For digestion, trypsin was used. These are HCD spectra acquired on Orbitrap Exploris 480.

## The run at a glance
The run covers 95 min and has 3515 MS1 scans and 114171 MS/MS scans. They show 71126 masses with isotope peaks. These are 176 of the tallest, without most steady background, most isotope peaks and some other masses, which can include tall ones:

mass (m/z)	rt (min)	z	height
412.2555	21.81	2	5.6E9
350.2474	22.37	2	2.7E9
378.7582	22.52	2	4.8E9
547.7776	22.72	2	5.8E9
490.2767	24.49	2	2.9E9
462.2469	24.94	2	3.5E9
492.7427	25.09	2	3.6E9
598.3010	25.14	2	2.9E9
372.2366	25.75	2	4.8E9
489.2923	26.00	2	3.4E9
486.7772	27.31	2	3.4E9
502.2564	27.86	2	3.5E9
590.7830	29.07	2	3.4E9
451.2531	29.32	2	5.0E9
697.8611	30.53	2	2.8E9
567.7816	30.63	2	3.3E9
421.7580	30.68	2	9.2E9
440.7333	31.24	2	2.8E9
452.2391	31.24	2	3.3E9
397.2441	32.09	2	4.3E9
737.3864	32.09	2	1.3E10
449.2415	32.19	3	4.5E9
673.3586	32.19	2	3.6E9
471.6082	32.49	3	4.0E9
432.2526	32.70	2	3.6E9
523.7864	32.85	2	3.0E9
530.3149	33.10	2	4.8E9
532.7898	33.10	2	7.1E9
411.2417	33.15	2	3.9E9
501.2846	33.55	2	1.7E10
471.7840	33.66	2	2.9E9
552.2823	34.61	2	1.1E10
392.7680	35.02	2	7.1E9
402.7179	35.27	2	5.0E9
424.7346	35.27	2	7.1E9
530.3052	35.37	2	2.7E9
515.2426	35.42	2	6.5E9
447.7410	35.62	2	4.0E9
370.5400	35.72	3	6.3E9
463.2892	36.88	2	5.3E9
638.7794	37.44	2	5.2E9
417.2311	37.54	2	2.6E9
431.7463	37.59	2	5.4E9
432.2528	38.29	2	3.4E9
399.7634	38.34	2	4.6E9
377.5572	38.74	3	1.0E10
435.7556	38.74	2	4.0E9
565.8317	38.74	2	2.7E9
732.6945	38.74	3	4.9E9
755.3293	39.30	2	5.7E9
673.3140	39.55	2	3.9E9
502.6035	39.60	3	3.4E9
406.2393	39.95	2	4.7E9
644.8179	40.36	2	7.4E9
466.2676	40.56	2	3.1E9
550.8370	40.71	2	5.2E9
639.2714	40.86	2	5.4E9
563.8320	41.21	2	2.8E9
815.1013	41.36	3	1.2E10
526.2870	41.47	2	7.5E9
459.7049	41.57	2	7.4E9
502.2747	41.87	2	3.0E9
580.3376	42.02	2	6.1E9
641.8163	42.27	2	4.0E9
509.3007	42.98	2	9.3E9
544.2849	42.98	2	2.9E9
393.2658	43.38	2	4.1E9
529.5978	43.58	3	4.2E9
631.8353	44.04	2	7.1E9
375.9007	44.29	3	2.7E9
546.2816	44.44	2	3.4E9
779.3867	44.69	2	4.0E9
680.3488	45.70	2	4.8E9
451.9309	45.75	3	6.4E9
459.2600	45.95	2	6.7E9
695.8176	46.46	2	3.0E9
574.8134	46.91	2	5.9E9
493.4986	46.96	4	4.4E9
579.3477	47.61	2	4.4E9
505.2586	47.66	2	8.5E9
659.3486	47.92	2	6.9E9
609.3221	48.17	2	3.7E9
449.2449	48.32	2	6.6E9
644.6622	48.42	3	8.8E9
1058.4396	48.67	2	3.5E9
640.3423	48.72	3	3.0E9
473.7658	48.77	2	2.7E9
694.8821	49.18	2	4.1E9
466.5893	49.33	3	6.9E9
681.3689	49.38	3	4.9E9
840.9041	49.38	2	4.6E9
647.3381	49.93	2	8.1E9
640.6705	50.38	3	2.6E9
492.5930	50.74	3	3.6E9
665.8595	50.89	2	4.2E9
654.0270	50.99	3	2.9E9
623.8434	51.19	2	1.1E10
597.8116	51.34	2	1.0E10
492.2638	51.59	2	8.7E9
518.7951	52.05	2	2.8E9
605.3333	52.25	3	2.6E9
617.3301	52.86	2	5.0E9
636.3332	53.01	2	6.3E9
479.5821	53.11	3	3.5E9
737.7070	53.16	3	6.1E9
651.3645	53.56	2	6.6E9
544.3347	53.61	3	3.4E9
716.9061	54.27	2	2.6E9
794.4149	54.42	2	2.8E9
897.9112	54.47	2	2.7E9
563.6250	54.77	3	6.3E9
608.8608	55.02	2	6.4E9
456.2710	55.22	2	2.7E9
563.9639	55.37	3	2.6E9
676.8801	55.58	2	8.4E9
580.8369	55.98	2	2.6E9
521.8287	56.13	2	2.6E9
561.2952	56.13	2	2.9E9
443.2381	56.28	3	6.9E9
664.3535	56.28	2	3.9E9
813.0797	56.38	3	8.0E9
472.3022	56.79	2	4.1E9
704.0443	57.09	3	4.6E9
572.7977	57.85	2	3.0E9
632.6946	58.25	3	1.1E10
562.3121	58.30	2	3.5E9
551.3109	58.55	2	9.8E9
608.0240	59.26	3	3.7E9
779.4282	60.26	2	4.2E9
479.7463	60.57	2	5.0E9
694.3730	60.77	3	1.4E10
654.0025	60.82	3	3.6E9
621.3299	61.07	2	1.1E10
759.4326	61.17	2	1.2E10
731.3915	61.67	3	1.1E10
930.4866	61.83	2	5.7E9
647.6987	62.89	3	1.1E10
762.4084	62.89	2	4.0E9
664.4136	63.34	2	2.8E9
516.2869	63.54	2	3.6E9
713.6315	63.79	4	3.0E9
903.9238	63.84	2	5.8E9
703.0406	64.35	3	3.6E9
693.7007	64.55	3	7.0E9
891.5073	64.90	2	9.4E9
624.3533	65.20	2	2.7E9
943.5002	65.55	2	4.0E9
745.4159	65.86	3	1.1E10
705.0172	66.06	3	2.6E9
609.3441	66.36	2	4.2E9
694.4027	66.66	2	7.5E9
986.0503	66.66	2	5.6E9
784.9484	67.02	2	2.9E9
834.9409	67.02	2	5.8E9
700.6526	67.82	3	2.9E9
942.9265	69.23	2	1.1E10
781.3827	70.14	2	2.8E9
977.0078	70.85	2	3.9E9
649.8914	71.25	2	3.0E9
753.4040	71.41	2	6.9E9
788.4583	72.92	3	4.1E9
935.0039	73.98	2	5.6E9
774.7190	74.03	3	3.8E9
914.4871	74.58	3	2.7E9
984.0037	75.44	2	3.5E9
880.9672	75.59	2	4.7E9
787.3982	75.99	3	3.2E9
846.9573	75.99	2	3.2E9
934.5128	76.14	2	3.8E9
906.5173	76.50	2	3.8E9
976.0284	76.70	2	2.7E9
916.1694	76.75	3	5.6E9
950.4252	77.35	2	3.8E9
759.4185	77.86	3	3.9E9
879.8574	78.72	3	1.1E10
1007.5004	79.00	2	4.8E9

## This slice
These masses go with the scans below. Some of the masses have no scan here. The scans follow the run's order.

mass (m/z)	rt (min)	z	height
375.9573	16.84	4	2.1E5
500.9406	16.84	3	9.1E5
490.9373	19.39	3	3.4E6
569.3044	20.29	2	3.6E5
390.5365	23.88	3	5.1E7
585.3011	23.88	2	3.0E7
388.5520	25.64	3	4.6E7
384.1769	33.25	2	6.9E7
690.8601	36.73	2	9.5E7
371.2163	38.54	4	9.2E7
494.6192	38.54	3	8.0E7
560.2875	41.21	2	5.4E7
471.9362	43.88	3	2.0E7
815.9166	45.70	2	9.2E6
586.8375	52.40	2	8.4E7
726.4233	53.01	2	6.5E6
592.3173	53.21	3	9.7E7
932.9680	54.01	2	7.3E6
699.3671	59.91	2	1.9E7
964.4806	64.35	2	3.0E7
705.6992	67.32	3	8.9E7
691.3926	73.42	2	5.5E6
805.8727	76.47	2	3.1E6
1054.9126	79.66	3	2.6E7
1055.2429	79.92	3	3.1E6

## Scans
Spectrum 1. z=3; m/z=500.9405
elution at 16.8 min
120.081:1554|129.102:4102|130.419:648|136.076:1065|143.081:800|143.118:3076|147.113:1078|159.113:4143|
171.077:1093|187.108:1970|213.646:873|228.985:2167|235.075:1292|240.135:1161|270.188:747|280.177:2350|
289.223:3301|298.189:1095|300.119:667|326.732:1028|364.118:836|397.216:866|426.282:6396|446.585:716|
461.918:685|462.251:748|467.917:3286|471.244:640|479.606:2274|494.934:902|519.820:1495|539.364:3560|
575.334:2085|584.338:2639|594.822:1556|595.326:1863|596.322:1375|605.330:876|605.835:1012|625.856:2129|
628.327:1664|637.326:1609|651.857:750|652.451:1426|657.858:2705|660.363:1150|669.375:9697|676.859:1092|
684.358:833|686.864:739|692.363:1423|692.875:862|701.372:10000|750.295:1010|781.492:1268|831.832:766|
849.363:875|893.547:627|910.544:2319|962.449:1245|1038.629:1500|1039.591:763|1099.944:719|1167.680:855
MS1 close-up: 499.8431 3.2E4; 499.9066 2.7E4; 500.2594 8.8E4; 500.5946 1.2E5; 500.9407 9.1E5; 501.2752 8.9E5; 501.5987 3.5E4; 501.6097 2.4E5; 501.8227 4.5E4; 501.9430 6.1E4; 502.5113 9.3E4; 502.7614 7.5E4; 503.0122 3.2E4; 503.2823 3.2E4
Fragment annotation:
- 129.10: y1-H2O
- 147.11: y1
- 159.11: a2
- 187.11: b2
- 213.65: y3++
- 235.08: int(SM(+15.99))
- 270.19: y4++
- 280.18: int(HK(+14.02))
- 289.22: y2
- 326.73: y5++
- 364.12: int(SM(+15.99)E)
- 426.28: y3
- 467.92: y11+++
- 479.61: prec-CH4SO+++
- 494.93: prec-H2O+++
- 519.82: y8++
- 539.36: y4
- 575.33: y9-H2O++
- 584.34: y9++
- 625.86: y10-CH4SO++
- 652.45: y5
- 657.86: y10++
- 669.38: y11-CH4SO++
- 692.36: y11-H2O++
- 701.37: y11++
- 781.49: y6
- 849.36: b7
- 910.54: y7
- 962.45: b8
- 1038.63: y8
- 1167.68: y9
Peptide: VSM(+15.99)EKEELIHK(+14.02)K 0.90

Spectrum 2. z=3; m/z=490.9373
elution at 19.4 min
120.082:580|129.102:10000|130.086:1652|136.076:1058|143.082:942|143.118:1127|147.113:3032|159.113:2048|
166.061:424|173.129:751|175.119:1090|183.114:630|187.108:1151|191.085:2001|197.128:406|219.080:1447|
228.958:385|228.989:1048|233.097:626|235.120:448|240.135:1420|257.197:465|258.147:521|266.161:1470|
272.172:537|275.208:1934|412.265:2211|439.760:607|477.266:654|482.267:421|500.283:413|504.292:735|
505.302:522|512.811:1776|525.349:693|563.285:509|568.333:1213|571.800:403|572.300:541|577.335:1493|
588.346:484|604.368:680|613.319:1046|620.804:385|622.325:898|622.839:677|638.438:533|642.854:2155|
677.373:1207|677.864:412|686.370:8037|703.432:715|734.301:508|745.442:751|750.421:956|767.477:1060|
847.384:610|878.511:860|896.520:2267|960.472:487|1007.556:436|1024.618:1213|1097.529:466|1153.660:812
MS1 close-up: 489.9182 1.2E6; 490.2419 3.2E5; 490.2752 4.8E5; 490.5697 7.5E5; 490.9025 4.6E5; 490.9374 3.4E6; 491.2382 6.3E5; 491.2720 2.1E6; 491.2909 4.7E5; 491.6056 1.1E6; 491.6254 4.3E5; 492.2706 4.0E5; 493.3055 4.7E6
Compared with scan 1, this peptide measures about 30.01 Da lighter. The peaks in common include scan 1's b2 and y1. Moved by the same mass, divided by the ion's charge: that scan's y10++ to 642.85, y11++ to 686.37.
Fragment annotation:
- 129.10: y1-H2O
- 130.09: y1-NH3
- 147.11: y1
- 159.11: a2
- 187.11: b2
- 191.09: int(SM-CO)
- 219.08: int(SM)
- 240.14: int(EK-H2O)
- 257.20: y2-H2O
- 258.15: int(EK)
- 266.16: int(HK)
- 275.21: y2
- 412.27: y3
- 439.76: y7-H2O++
- 512.81: y8++
- 525.35: y4
- 568.33: y9-H2O++
- 577.34: y9++
- 638.44: y5
- 642.85: y10++
- 686.37: y11++
- 767.48: y6
- 878.51: y7-H2O
- 896.52: y7
- 1024.62: y8
- 1153.66: y9
Peptide: VSMEKEELIHKK 0.99

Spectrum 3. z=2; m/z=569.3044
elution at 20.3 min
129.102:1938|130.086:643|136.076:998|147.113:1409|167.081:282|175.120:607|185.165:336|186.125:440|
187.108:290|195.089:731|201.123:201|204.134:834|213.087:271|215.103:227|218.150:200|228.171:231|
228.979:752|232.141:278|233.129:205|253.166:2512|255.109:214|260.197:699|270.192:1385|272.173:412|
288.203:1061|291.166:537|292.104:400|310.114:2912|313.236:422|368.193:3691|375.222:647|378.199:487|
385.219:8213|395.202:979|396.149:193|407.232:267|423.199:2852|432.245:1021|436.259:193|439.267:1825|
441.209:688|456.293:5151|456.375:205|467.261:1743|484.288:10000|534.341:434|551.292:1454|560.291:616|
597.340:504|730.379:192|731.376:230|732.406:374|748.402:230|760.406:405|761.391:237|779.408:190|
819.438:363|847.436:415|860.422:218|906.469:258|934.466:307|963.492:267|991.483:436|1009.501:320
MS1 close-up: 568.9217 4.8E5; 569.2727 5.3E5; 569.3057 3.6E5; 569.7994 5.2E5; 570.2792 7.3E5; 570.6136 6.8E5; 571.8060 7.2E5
Fragment annotation:
- 129.10: y1-H2O
- 130.09: y1-NH3
- 147.11: y1
- 187.11: y2-NH3
- 204.13: y2
- 560.29: prec-H2O++
- 730.38: y7-H2O
- 731.38: y7-NH3
- 748.40: y7
- 819.44: b7
- 906.47: a8
- 934.47: b8
- 963.49: a9
- 991.48: b9
- 1009.50: y9
Peptide: KNFPGFKDGK 0.40

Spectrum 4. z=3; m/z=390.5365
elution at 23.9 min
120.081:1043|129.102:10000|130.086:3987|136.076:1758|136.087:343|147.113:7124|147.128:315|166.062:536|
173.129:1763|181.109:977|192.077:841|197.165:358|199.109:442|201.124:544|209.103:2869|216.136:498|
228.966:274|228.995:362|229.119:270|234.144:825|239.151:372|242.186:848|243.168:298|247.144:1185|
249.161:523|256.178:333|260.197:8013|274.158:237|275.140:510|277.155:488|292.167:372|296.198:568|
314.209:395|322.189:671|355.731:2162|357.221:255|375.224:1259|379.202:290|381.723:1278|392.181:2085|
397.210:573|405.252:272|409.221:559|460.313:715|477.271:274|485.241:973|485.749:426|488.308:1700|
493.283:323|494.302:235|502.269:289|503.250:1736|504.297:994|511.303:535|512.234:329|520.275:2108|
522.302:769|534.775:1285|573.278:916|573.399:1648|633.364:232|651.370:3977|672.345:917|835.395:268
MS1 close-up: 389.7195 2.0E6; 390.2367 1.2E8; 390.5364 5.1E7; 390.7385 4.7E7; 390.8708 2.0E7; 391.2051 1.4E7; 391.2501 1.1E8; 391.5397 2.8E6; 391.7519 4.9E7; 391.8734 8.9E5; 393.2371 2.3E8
Fragment annotation:
- 120.08: imm F
- 129.10: y1-H2O
- 130.09: y1-NH3
- 136.08: imm Y
- 147.11: y1
- 173.13: a2
- 199.11: y3++
- 201.12: b2
- 216.14: y2-H2O
- 234.14: y2
- 247.14: b5-H2O++
- 357.22: b3
- 379.20: y3-H2O
- 397.21: y3
- 485.24: y8++
- 493.28: b5-H2O
- 503.25: b9-H2O++
- 511.30: b5
- 512.23: y4
- 534.78: y9++
Peptide: TVRPGFDYSK 0.99
Likely co-fragmented peptide: AHISLIK, 2+, precursor 391.25. Ions: b2 209.10, y2 260.20, b3 322.19, b4 409.22, y4 460.31, b5 522.30, y5 573.40

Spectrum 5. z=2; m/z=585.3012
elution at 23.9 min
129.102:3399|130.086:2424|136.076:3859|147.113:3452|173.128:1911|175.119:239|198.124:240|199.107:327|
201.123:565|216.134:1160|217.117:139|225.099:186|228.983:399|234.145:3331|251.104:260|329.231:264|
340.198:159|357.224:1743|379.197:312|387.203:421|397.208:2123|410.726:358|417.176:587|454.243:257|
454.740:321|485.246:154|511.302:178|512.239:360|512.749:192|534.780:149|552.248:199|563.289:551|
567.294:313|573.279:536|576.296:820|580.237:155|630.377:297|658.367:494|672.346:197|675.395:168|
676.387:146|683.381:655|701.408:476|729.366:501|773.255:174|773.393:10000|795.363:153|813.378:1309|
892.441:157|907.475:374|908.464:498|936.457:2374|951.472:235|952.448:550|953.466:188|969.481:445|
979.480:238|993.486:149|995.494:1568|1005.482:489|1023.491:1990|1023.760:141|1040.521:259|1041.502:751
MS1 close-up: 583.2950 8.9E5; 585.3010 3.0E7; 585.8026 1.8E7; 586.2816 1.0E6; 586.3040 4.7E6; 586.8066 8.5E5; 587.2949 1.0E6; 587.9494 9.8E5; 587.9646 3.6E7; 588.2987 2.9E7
The same neutral mass as scan 4, at another charge and at about the same time. Shared peaks include scan 4's b3, b5, y1, y2, y3, y4, y8++ and y9++.
Fragment annotation:
- 129.10: y1-H2O
- 130.09: y1-NH3
- 136.08: imm Y
- 147.11: y1
- 173.13: a2
- 201.12: b2
- 216.13: y2-H2O
- 217.12: y2-NH3
- 234.15: y2
- 251.10: int(YS)
- 329.23: a3
- 340.20: b3-NH3
- 357.22: b3
- 379.20: y3-H2O
- 387.20: b7++
- 397.21: y3
- 417.18: int(PGFD)
- 485.25: y8++
- 511.30: b5
- 512.24: y4
- 534.78: y9++
- 576.30: prec-H2O++
- 580.24: int(PGFDY)
- 630.38: a6
- 658.37: b6
- 773.39: b7
- 795.36: y7-H2O
- 813.38: y7
- 908.46: a8
- 936.46: b8
- 951.47: y8-H2O
- 952.45: y8-NH3
- 969.48: y8
- 995.49: a9
- 1005.48: b9-H2O
- 1023.49: b9
Peptide: TVRPGFDYSK 0.99

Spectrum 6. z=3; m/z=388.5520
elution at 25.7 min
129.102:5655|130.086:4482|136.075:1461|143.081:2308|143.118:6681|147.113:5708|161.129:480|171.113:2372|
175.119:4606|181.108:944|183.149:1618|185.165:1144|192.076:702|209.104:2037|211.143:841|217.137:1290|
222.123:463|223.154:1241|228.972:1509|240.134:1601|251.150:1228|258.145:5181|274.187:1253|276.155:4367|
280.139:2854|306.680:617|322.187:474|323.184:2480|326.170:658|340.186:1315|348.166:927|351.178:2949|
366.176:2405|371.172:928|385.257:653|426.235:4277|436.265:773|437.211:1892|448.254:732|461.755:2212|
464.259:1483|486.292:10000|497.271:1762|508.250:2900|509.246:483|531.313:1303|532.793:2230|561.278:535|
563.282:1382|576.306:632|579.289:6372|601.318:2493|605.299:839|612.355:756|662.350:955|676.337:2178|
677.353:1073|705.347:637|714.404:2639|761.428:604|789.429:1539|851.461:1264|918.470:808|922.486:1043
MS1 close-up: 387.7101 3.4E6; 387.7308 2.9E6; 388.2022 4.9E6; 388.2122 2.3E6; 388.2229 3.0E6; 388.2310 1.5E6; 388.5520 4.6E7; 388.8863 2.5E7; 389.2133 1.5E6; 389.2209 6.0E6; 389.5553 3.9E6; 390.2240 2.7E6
Fragment annotation:
- 129.10: y1-H2O
- 130.09: y1-NH3
- 143.08: int(AA)
- 143.12: a2
- 147.11: y1
- 171.11: b2
- 181.11: int(AH-CO)
- 183.15: int(PI-CO)
- 209.10: int(AH)
- 211.14: int(PI)
- 223.15: int(HI-CO)
- 251.15: int(HI)
- 258.15: y2-H2O
- 276.16: y2
- 280.14: int(AAH)
- 322.19: int(AHI)
- 326.17: int(IDP)
- 340.19: int(PIE)
- 351.18: int(AAAH)
- 366.18: int(HID)
- 426.24: y7++
- 437.21: int(AHID)
- 461.76: y8++
- 486.29: y4
- 497.27: y9++
- 532.79: y10++
- 601.32: y5
- 714.40: y6
- 851.46: y7
Peptide: VAAAHIDPIEK 0.99

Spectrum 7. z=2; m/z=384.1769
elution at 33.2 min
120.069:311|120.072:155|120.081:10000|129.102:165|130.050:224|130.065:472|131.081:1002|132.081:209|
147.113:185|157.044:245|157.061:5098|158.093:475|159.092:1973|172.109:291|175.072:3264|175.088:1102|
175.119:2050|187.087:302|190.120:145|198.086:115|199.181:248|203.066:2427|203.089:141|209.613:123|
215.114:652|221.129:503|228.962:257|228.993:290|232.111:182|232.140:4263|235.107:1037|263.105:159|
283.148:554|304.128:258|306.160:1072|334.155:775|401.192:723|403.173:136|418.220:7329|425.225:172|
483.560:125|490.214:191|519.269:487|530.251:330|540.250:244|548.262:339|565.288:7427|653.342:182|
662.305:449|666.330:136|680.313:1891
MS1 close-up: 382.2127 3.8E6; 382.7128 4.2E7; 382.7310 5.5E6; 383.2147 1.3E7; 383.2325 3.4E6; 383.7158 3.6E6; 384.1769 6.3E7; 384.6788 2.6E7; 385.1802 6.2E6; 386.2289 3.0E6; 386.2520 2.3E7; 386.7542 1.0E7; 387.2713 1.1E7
Fragment annotation: no assignments
Peptide: unknown

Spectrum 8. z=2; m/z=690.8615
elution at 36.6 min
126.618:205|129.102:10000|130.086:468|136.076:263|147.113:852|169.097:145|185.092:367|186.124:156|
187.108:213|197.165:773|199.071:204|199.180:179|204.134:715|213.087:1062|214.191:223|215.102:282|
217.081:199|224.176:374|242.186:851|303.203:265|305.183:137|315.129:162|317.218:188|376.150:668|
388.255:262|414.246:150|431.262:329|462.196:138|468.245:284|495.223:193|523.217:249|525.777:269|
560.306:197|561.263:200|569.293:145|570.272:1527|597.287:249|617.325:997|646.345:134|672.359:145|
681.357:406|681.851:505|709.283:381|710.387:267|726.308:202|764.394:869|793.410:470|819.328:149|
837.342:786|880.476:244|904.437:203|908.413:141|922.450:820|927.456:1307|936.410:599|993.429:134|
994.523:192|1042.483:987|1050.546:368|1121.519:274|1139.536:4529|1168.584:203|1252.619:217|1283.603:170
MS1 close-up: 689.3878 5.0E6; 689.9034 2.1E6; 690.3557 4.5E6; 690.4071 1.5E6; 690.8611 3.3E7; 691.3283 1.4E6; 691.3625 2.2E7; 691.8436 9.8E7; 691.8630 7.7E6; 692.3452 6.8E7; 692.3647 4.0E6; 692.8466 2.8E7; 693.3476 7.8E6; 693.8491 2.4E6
Fragment annotation:
- 129.10: y1-H2O
- 130.09: y1-NH3
- 136.08: imm Y
- 147.11: y1
- 185.09: int(PD-CO)
- 186.12: y2-H2O
- 187.11: y2-NH3
- 204.13: y2
- 213.09: int(PD)
- 214.19: a2
- 224.18: b2-H2O
- 242.19: b2
- 303.20: y3
- 315.13: int(GEQ)
- 376.15: int(PDY)
- 431.26: y4
- 462.20: int(FGEQ)
- 523.22: int(PDYF)
- 560.31: y5
- 561.26: y10-H2O++
- 570.27: y10++
- 617.33: b5
- 681.85: prec-H2O++
- 709.28: int(PDYFGE)
- 764.39: b6
- 927.46: y8
- 1042.48: y9
- 1121.52: y10-H2O
- 1139.54: y10
- 1252.62: y11
Peptide: KIPDYFGEQVGK 0.99
Likely co-fragmented peptide: VDSSNGLIEYGTK, 2+, precursor 691.84. Ions: b2 215.10, y3 305.18, y4 468.25, y5 597.29, y8 880.48, y9 994.52, y11 1168.58, y12 1283.60

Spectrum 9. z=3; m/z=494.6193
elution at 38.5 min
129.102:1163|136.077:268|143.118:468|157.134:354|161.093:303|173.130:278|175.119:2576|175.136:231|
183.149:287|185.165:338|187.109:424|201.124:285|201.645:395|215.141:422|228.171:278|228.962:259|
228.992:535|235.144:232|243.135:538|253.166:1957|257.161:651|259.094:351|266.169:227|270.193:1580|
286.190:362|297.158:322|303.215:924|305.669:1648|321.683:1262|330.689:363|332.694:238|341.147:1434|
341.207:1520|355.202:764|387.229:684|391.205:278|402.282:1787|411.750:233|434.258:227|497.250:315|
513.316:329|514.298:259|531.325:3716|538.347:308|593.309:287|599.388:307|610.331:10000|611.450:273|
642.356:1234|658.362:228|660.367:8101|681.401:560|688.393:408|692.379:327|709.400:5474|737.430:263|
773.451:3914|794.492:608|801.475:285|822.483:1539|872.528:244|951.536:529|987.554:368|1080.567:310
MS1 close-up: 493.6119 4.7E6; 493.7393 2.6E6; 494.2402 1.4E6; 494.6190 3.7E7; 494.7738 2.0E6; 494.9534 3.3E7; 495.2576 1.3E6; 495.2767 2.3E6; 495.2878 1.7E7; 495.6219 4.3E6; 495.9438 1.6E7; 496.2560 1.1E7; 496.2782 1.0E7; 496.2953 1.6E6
Fragment annotation:
- 175.12: y1
- 201.65: y3++
- 215.14: int(LE-CO)
- 228.17: int(VK)
- 243.14: int(LE)
- 253.17: b2-NH3
- 257.16: y4-H2O++
- 259.09: int(EE)
- 266.17: y4++
- 270.19: b2
- 286.19: y2-NH3
- 297.16: b5-NH3++
- 303.22: y2
- 305.67: b5++
- 321.68: y5-H2O++
- 330.69: y5++
- 341.15: int(PQD)
- 355.20: b6++
- 387.23: y6++
- 402.28: y3
- 411.75: b7++
- 497.25: int(RPQD)
- 513.32: y4-H2O
- 514.30: y4-NH3
- 531.33: y4
- 593.31: b5-NH3
- 610.33: b5
- 642.36: y5-H2O
- 660.37: y5
- 681.40: a6
- 692.38: b6-NH3
- 709.40: b6
- 773.45: y6
- 794.49: a7
- 822.48: b7
- 872.53: y7
- 951.54: b8
- 987.55: y8
- 1080.57: b9
Peptide: IRPQDVLEEVKR 0.99

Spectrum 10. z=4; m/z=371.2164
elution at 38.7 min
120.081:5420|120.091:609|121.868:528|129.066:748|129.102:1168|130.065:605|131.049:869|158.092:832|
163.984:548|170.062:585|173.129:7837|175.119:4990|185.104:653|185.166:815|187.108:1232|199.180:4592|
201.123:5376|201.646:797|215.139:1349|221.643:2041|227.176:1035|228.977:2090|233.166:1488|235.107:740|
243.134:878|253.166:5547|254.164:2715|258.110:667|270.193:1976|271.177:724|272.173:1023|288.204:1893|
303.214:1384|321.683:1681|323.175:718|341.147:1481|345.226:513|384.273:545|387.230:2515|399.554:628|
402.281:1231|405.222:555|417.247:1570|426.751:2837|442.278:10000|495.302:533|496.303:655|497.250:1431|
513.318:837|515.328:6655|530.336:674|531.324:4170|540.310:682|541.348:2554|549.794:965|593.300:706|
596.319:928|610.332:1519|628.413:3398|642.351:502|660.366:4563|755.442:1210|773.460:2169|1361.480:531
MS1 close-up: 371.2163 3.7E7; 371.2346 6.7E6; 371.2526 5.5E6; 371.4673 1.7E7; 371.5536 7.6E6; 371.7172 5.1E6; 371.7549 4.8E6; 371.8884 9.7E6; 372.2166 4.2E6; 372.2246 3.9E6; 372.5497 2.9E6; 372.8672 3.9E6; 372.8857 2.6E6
The same neutral mass as scan 9, at another charge and at about the same time. Shared peaks include that scan's y1, y2, y3, y3++, y4, y5, y6 and y6++.
Fragment annotation:
- 158.09: y1-NH3
- 175.12: y1
- 201.65: y3++
- 253.17: b2-NH3
- 270.19: b2
- 303.21: y2
- 321.68: y5-H2O++
- 341.15: int(PQD)
- 384.27: y3-H2O
- 387.23: y6++
- 402.28: y3
- 495.30: b4
- 497.25: int(RPQD)
- 513.32: y4-H2O
- 531.32: y4
- 549.79: y9-NH3++
- 593.30: b5-NH3
- 610.33: b5
- 642.35: y5-H2O
- 660.37: y5
- 755.44: y6-H2O
- 773.46: y6
Peptide: IRPQDVLEEVKR 0.99

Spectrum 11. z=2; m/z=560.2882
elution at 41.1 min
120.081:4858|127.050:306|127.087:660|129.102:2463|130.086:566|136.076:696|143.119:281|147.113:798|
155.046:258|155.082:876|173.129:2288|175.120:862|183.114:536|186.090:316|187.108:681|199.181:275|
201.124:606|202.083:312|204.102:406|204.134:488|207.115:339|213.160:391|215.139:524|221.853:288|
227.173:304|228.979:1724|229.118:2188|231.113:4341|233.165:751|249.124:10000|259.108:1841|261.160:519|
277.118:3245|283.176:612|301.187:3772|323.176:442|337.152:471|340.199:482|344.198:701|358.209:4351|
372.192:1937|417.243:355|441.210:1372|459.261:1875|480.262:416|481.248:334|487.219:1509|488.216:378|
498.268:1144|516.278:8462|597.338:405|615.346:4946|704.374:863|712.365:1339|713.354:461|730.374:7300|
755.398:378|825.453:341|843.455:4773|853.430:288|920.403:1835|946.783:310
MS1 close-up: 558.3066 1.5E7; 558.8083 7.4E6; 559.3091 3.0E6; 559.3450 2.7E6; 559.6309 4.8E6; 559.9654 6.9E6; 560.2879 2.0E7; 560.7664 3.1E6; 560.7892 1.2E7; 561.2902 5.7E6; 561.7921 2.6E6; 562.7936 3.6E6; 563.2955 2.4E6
Fragment annotation:
- 120.08: imm F
- 127.09: int(GP-CO)
- 129.10: y1-H2O
- 130.09: y1-NH3
- 147.11: y1
- 155.08: int(GP)
- 187.11: y2-NH3
- 201.12: int(LD-CO)
- 204.13: y2
- 229.12: int(LD)
- 233.17: int(FL-CO)
- 249.12: a2
- 259.11: b2-H2O
- 261.16: int(FL)
- 277.12: b2
- 283.18: y3-H2O
- 301.19: y3
- 340.20: y4-H2O
- 358.21: y4
- 372.19: b3-H2O
- 459.26: y5
- 487.22: b4-H2O
- 498.27: y6-H2O
- 516.28: y6
- 597.34: y7-H2O
- 615.35: y7
- 712.37: y8-H2O
- 730.37: y8
- 825.45: y9-H2O
- 843.46: y9
Peptide: EFLDVGTGPGK 0.99

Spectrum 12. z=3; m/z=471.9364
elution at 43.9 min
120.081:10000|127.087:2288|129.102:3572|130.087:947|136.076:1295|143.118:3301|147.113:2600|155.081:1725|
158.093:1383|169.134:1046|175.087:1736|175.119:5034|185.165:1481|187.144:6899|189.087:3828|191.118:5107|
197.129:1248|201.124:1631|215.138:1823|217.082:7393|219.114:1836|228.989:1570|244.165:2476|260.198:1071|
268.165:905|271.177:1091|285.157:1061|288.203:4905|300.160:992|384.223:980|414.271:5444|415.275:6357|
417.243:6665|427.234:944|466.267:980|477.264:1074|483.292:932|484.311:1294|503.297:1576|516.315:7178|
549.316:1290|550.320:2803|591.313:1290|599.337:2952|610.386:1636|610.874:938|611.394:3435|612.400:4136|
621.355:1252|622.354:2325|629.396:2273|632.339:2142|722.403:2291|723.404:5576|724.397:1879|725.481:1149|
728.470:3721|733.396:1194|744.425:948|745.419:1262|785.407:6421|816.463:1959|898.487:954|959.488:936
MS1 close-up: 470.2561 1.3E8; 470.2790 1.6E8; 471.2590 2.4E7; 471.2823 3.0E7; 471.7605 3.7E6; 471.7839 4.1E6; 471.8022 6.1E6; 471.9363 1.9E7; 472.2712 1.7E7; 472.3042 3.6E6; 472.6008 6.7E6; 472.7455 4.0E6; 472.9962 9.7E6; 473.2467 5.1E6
Fragment annotation: no assignments
Peptide: unknown

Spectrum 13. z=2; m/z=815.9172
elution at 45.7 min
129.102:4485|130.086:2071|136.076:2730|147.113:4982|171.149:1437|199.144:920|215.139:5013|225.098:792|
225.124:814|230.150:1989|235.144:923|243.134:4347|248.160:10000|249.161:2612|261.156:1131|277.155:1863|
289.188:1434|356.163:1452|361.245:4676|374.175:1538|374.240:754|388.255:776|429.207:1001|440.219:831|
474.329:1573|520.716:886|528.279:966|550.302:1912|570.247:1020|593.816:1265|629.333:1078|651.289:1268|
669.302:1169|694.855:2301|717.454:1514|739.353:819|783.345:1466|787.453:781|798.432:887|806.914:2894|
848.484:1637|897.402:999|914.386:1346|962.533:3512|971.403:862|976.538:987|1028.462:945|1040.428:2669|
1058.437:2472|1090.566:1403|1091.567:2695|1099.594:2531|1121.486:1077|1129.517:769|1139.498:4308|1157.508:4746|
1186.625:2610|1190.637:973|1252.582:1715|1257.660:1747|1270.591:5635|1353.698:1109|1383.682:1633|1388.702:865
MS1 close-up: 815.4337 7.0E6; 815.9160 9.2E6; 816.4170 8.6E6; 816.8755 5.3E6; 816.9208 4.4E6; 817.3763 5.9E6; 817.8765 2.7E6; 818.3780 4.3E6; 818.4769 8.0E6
Fragment annotation:
- 129.10: y1-H2O
- 130.09: y1-NH3
- 147.11: y1
- 215.14: a2
- 225.10: int(SH)
- 225.12: b2-H2O
- 230.15: y2-H2O
- 243.13: b2
- 248.16: y2
- 356.16: b3-H2O
- 361.25: y3
- 374.18: b3
- 474.33: y4
- 520.72: b10-H2O++
- 550.30: y10++
- 570.25: b11-H2O++
- 593.82: y11++
- 629.33: y12++
- 651.29: b6-H2O
- 669.30: b6
- 694.86: y13++
- 717.45: y7
- 783.35: b7
- 806.91: prec-H2O++
- 848.48: y8
- 914.39: b8
- 962.53: y9
- 971.40: b9
- 1040.43: b10-H2O
- 1058.44: b10
- 1099.59: y10
- 1129.52: a11
- 1139.50: b11-H2O
- 1157.51: b11
- 1186.63: y11
- 1252.58: b12-H2O
- 1257.66: y12
- 1270.59: b12
- 1383.68: b13
- 1388.70: y13
Peptide: ELMASHNMGSVIITK 0.99

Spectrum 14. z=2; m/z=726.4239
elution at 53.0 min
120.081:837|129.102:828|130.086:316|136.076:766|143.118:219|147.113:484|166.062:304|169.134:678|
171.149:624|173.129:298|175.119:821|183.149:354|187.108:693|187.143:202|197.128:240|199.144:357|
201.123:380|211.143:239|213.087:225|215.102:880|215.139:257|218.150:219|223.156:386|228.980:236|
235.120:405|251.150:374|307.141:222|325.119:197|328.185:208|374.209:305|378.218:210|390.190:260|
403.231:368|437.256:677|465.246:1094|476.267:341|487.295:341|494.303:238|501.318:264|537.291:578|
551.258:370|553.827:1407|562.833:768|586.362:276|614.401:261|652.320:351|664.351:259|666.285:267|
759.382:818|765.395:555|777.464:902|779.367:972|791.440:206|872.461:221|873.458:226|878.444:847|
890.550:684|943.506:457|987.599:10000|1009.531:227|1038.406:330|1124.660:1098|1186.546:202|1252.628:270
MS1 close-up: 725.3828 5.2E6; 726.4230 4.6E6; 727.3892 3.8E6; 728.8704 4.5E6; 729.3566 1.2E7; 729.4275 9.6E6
Fragment annotation:
- 136.08: imm Y
- 171.15: int(VV-CO)
- 175.12: y1
- 183.15: int(PI-CO)
- 187.11: a2
- 199.14: int(VV)
- 211.14: int(PI)
- 215.10: b2
- 223.16: int(IH-CO)
- 235.12: int(HP)
- 251.15: int(IH)
- 328.19: b3
- 374.21: int(PIY)
- 465.25: b4
- 476.27: b8++
- 487.30: int(PIYI)
- 494.30: y9++
- 501.32: y5
- 562.83: y10++
- 586.36: int(PIYIV)
- 614.40: y6
- 777.46: y7
- 890.55: y8
- 987.60: y9
- 1124.66: y10
Peptide: DVIHPIYIVVAGR 0.99

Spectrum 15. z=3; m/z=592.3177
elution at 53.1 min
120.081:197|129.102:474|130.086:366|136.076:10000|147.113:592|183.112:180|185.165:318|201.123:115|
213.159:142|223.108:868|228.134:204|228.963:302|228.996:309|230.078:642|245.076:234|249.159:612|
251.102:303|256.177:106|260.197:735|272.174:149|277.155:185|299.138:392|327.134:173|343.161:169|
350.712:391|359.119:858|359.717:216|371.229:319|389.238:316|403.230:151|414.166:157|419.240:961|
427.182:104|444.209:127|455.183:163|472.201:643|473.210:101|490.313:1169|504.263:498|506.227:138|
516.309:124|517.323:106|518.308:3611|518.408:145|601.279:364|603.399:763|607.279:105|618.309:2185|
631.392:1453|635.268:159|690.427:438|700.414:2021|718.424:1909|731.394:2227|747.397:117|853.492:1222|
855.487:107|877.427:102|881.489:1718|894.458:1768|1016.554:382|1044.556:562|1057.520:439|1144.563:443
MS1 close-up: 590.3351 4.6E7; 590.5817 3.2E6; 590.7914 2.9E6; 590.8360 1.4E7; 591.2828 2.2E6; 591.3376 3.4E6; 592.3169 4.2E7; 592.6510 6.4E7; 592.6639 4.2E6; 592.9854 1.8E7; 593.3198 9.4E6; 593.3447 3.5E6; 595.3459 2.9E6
Fragment annotation: no assignments
Peptide: no peptide assigned

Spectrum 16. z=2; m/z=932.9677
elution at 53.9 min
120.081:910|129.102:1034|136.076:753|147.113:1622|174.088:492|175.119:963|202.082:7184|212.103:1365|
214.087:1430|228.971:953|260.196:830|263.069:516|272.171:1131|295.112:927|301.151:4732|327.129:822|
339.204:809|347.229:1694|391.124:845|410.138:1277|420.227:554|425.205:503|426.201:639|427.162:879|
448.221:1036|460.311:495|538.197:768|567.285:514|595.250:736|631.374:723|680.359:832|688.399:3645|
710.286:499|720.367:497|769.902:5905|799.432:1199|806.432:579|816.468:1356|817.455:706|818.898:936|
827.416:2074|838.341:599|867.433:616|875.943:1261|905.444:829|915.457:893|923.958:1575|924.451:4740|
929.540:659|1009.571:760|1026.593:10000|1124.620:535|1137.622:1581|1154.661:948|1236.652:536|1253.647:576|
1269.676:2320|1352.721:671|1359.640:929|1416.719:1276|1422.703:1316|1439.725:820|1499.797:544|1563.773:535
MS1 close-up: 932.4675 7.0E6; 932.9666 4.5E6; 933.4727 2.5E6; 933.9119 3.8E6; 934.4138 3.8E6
Fragment annotation:
- 120.08: imm F
- 175.12: y1
- 212.10: b2
- 272.17: y2
- 327.13: b3
- 426.20: b4
- 720.37: y12++
- 769.90: y13++
- 806.43: y6-NH3
- 818.90: y14-NH3++
- 827.42: y14++
- 867.43: y15-NH3++
- 875.94: y15++
- 923.96: prec-H2O++
- 924.45: prec-NH3++
- 1124.62: y9
- 1236.65: y10-NH3
- 1422.70: y12-NH3
- 1439.73: y12
Peptide: NPDVGEETSITFFRPR 0.90

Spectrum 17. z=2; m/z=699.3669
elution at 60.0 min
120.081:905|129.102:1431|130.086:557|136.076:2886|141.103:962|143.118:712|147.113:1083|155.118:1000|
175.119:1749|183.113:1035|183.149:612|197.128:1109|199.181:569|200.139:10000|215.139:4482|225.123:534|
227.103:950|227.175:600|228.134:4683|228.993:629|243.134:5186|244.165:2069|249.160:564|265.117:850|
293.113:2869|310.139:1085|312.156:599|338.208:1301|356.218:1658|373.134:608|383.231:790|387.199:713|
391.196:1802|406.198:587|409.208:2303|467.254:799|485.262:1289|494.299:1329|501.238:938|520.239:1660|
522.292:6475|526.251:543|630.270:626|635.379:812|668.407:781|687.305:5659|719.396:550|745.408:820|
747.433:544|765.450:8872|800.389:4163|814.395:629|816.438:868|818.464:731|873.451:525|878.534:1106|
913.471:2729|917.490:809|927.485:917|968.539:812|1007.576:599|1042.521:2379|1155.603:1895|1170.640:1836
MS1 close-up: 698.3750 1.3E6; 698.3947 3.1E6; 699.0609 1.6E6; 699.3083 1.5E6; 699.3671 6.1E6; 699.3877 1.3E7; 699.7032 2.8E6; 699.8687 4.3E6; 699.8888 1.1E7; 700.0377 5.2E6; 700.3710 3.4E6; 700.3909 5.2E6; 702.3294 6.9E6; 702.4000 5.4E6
Fragment annotation:
- 175.12: y1
- 215.14: a2
- 225.12: b2-H2O
- 243.13: b2
- 338.21: b3-H2O
- 356.22: b3
- 387.20: y3
- 467.25: b4-H2O
- 485.26: b4
- 501.24: y4
- 687.31: y6
- 800.39: y7
- 913.47: y8
- 1042.52: y9
- 1155.60: y10
Peptide: EILELLGENPDR 0.99

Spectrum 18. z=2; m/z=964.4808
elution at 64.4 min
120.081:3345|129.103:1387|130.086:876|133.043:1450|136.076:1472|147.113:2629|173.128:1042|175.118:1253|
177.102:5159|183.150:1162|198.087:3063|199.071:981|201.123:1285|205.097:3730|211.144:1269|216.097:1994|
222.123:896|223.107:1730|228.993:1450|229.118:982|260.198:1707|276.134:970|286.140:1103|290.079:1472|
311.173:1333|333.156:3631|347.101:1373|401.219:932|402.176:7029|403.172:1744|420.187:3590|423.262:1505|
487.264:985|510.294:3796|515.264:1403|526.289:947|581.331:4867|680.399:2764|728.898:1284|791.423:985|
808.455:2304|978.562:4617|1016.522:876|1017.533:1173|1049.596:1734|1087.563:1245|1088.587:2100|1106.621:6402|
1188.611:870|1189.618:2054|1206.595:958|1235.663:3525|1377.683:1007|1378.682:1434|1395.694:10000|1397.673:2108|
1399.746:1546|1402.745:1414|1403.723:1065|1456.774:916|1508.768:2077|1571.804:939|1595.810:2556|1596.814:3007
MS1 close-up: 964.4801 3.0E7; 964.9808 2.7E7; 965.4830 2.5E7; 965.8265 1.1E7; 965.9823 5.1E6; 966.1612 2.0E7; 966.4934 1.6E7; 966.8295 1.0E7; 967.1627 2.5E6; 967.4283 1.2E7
Fragment annotation:
- 120.08: imm F
- 129.10: y1-H2O
- 130.09: y1-NH3
- 133.04: imm C(cam)
- 136.08: imm Y
- 147.11: y1
- 173.13: int(SI-CO)
- 177.10: a2
- 198.09: int(QS-H2O)
- 201.12: int(SI)
- 205.10: b2
- 216.10: int(QS)
- 260.20: y2
- 276.13: int(FQ)
- 290.08: int(C(+57.02)E)
- 333.16: b3
- 347.10: int(C(+57.02)EG)
- 402.18: b4-H2O
- 420.19: b4
- 423.26: y3
- 510.29: y4
- 515.26: b5-H2O
- 581.33: y5
- 680.40: y6
- 791.42: y7-NH3
- 808.46: y7
- 978.56: y9
- 1049.60: y10
- 1106.62: y11
- 1235.66: y12
- 1377.68: y13-H2O
- 1378.68: y13-H2O isotope
- 1395.69: y13
- 1508.77: y14
- 1595.81: y15
- 1596.81: y15 isotope
Peptide: GFQSIC(+57.02)EGAGLQVASYLK 0.99

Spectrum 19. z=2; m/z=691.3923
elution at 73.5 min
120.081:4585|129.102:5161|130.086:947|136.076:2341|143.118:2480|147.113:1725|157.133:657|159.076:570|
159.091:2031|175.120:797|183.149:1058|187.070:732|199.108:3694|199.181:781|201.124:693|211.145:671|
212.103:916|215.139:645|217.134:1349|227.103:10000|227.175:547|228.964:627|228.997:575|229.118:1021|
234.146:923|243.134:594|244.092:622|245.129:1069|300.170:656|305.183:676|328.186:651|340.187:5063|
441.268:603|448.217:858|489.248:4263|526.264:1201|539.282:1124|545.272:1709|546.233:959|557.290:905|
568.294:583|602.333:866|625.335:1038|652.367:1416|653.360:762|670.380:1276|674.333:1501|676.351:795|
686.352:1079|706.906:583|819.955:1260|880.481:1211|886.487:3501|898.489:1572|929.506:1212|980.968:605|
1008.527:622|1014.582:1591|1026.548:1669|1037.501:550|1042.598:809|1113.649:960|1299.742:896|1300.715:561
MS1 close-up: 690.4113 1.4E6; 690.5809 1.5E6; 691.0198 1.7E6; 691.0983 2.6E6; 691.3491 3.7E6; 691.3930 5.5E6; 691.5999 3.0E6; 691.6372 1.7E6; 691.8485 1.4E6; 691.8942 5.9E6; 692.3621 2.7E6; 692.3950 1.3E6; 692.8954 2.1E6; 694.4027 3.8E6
Fragment annotation:
- 129.10: y1-H2O
- 130.09: y1-NH3
- 147.11: y1
- 199.11: a2
- 227.10: b2
- 328.19: int(IDV)
- 340.19: b3
- 441.27: int(IIDV)
- 489.25: y4
- 568.29: b5
- 602.33: y5
- 929.51: y8
- 1042.60: y9
Peptide: PEIIDVLLPNMK 0.99

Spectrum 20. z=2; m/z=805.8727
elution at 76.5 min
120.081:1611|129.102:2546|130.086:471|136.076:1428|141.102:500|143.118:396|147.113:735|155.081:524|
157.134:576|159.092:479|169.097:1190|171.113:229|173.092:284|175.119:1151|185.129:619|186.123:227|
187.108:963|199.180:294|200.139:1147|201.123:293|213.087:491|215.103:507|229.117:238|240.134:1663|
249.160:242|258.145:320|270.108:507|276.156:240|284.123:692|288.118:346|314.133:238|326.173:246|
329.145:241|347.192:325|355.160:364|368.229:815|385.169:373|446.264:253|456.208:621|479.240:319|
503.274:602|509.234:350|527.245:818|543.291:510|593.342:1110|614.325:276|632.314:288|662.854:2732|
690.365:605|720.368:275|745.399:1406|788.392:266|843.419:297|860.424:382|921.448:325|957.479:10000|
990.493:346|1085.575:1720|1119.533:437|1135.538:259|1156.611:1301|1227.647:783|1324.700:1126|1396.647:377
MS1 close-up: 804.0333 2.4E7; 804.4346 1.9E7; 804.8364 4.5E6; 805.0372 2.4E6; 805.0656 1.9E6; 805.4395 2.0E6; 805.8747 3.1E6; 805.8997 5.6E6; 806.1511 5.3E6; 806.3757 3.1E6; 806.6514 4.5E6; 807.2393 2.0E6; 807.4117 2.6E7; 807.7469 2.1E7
Fragment annotation:
- 120.08: imm F
- 129.10: y1-H2O
- 130.09: y1-NH3
- 136.08: imm Y
- 147.11: y1
- 187.11: a2
- 215.10: b2
- 329.15: b3
- 843.42: y7
- 990.49: y8
- 1119.53: y9
- 1396.65: y11
Peptide: DVNYEFSFSDFLK 0.90

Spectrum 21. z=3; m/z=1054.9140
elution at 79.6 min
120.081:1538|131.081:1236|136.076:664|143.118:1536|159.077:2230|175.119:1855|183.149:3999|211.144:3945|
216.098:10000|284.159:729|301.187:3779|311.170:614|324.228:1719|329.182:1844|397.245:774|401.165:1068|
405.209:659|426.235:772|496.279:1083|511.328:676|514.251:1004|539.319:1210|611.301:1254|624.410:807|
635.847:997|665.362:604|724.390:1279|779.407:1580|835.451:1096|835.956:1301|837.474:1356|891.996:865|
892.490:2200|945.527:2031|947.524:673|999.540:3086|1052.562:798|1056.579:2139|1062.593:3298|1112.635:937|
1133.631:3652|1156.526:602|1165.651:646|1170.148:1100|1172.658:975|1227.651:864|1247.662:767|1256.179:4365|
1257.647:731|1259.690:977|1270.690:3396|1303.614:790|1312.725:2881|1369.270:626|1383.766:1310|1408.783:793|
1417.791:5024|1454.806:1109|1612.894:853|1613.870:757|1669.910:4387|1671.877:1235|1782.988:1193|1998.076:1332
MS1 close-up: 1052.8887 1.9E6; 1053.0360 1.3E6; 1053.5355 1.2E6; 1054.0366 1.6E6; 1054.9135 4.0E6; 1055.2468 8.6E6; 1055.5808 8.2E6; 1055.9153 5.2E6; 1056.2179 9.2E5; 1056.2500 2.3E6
Fragment annotation:
- 120.08: imm F
- 131.08: a2
- 159.08: b2
- 175.12: y1
- 183.15: int(LP-CO)
- 211.14: int(LP)
- 216.10: b3
- 301.19: a4
- 311.17: b4-H2O
- 324.23: int(LPL)
- 329.18: b4
- 401.17: int(LGDD)
- 405.21: y3
- 426.24: b5
- 496.28: int(PLLGD)
- 539.32: b6
- 611.30: int(PLLGDD)
- 635.85: y11++
- 665.36: y5
- 779.41: y6
- 835.45: y16++
- 835.96: y16++ isotope
- 892.00: y17++
- 892.49: y7
- 947.52: y18-NH3++
- 999.54: y19++
- 1052.56: b11
- 1062.59: y9
- 1112.64: y21++
- 1133.63: y10
- 1165.65: b12
- 1170.15: y22++
- 1227.65: y23++
- 1247.66: y24-NH3++
- 1256.18: y24++
- 1270.69: y11
- 1383.77: y12
- 1408.78: y27-H2O++
- 1417.79: y27++
- 1454.81: y13
- 1612.89: y15
- 1669.91: y16
- 1782.99: y17
- 1998.08: y19
Peptide: SAGLPLLGDDLISQIGGTALHAGIINFLTER 0.99

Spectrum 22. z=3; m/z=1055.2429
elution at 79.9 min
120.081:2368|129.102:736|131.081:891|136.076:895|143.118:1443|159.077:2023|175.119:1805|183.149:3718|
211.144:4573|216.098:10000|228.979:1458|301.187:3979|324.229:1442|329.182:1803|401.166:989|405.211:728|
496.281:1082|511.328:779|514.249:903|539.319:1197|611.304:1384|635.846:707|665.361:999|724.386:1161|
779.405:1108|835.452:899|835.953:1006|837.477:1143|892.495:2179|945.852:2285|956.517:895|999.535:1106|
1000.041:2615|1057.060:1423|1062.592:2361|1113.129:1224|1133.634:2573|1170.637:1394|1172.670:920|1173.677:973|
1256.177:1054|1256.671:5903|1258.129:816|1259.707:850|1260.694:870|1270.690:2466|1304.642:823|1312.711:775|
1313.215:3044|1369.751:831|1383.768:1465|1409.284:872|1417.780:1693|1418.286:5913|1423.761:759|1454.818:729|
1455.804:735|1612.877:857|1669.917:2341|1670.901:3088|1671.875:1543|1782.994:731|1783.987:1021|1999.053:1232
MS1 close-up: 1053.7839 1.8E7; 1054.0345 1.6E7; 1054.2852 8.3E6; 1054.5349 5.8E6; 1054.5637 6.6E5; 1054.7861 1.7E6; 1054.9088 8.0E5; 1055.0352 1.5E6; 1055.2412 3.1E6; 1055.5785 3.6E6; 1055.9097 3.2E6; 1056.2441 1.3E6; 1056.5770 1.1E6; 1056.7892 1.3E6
Relative to scan 21, the neutral mass is about 0.99 Da heavier. Recurring here: that scan's y11, y11++, y12, y13, y15, y16, y16++ and y17. Moved by the same mass, divided by the ion's charge: scan 21's y19 to 1999.05, y19++ to 1000.04, y21++ to 1113.13, y22++ to 1170.64, y24++ to 1256.67.
Fragment annotation:
- 120.08: imm F
- 131.08: a2
- 159.08: b2
- 175.12: y1
- 183.15: int(LP-CO)
- 211.14: int(LP)
- 216.10: b3
- 301.19: a4
- 324.23: int(LPL)
- 329.18: b4
- 401.17: int(LGDD)
- 405.21: y3
- 496.28: int(PLLGD)
- 511.33: a6
- 539.32: b6
- 611.30: int(PLLGDD)
- 635.85: y11++
- 665.36: y5
- 779.41: y6
- 835.45: y16++
- 835.95: y16++ isotope
- 892.50: y7
- 956.52: y18++
- 1000.04: y19++
- 1062.59: y9
- 1113.13: y21++
- 1133.63: y10
- 1170.64: y22++
- 1256.67: y24++
- 1270.69: y11
- 1313.22: y25++
- 1369.75: y26++
- 1383.77: y12
- 1409.28: y27-H2O++
- 1418.29: y27++
- 1454.82: y13
- 1612.88: y15
- 1669.92: y16
- 1782.99: y17
- 1783.99: y17 isotope
- 1999.05: y19
Peptide: SAGLPLLGDDLISQ(+0.98)IGGTALHAGIINFLTER 0.95

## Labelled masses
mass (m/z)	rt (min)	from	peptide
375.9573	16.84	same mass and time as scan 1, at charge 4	VSM(+15.99)EKEELIHK(+14.02)K
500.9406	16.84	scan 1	VSM(+15.99)EKEELIHK(+14.02)K
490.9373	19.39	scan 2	VSMEKEELIHKK
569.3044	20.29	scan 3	KNFPGFKDGK (only a guess)
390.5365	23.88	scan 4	TVRPGFDYSK
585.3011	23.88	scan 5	TVRPGFDYSK
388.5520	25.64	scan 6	VAAAHIDPIEK
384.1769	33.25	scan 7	no label
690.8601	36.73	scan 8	KIPDYFGEQVGK
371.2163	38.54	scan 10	IRPQDVLEEVKR
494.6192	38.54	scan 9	IRPQDVLEEVKR
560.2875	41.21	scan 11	EFLDVGTGPGK
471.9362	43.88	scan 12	no label
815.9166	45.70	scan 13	ELMASHNMGSVIITK
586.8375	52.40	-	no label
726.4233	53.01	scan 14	DVIHPIYIVVAGR
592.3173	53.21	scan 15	no label
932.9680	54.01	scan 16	NPDVGEETSITFFRPR
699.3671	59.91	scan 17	EILELLGENPDR
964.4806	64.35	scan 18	GFQSIC(+57.02)EGAGLQVASYLK
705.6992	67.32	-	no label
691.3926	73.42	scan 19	PEIIDVLLPNMK
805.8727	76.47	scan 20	DVNYEFSFSDFLK
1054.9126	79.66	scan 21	SAGLPLLGDDLISQIGGTALHAGIINFLTER
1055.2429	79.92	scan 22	SAGLPLLGDDLISQ(+0.98)IGGTALHAGIINFLTER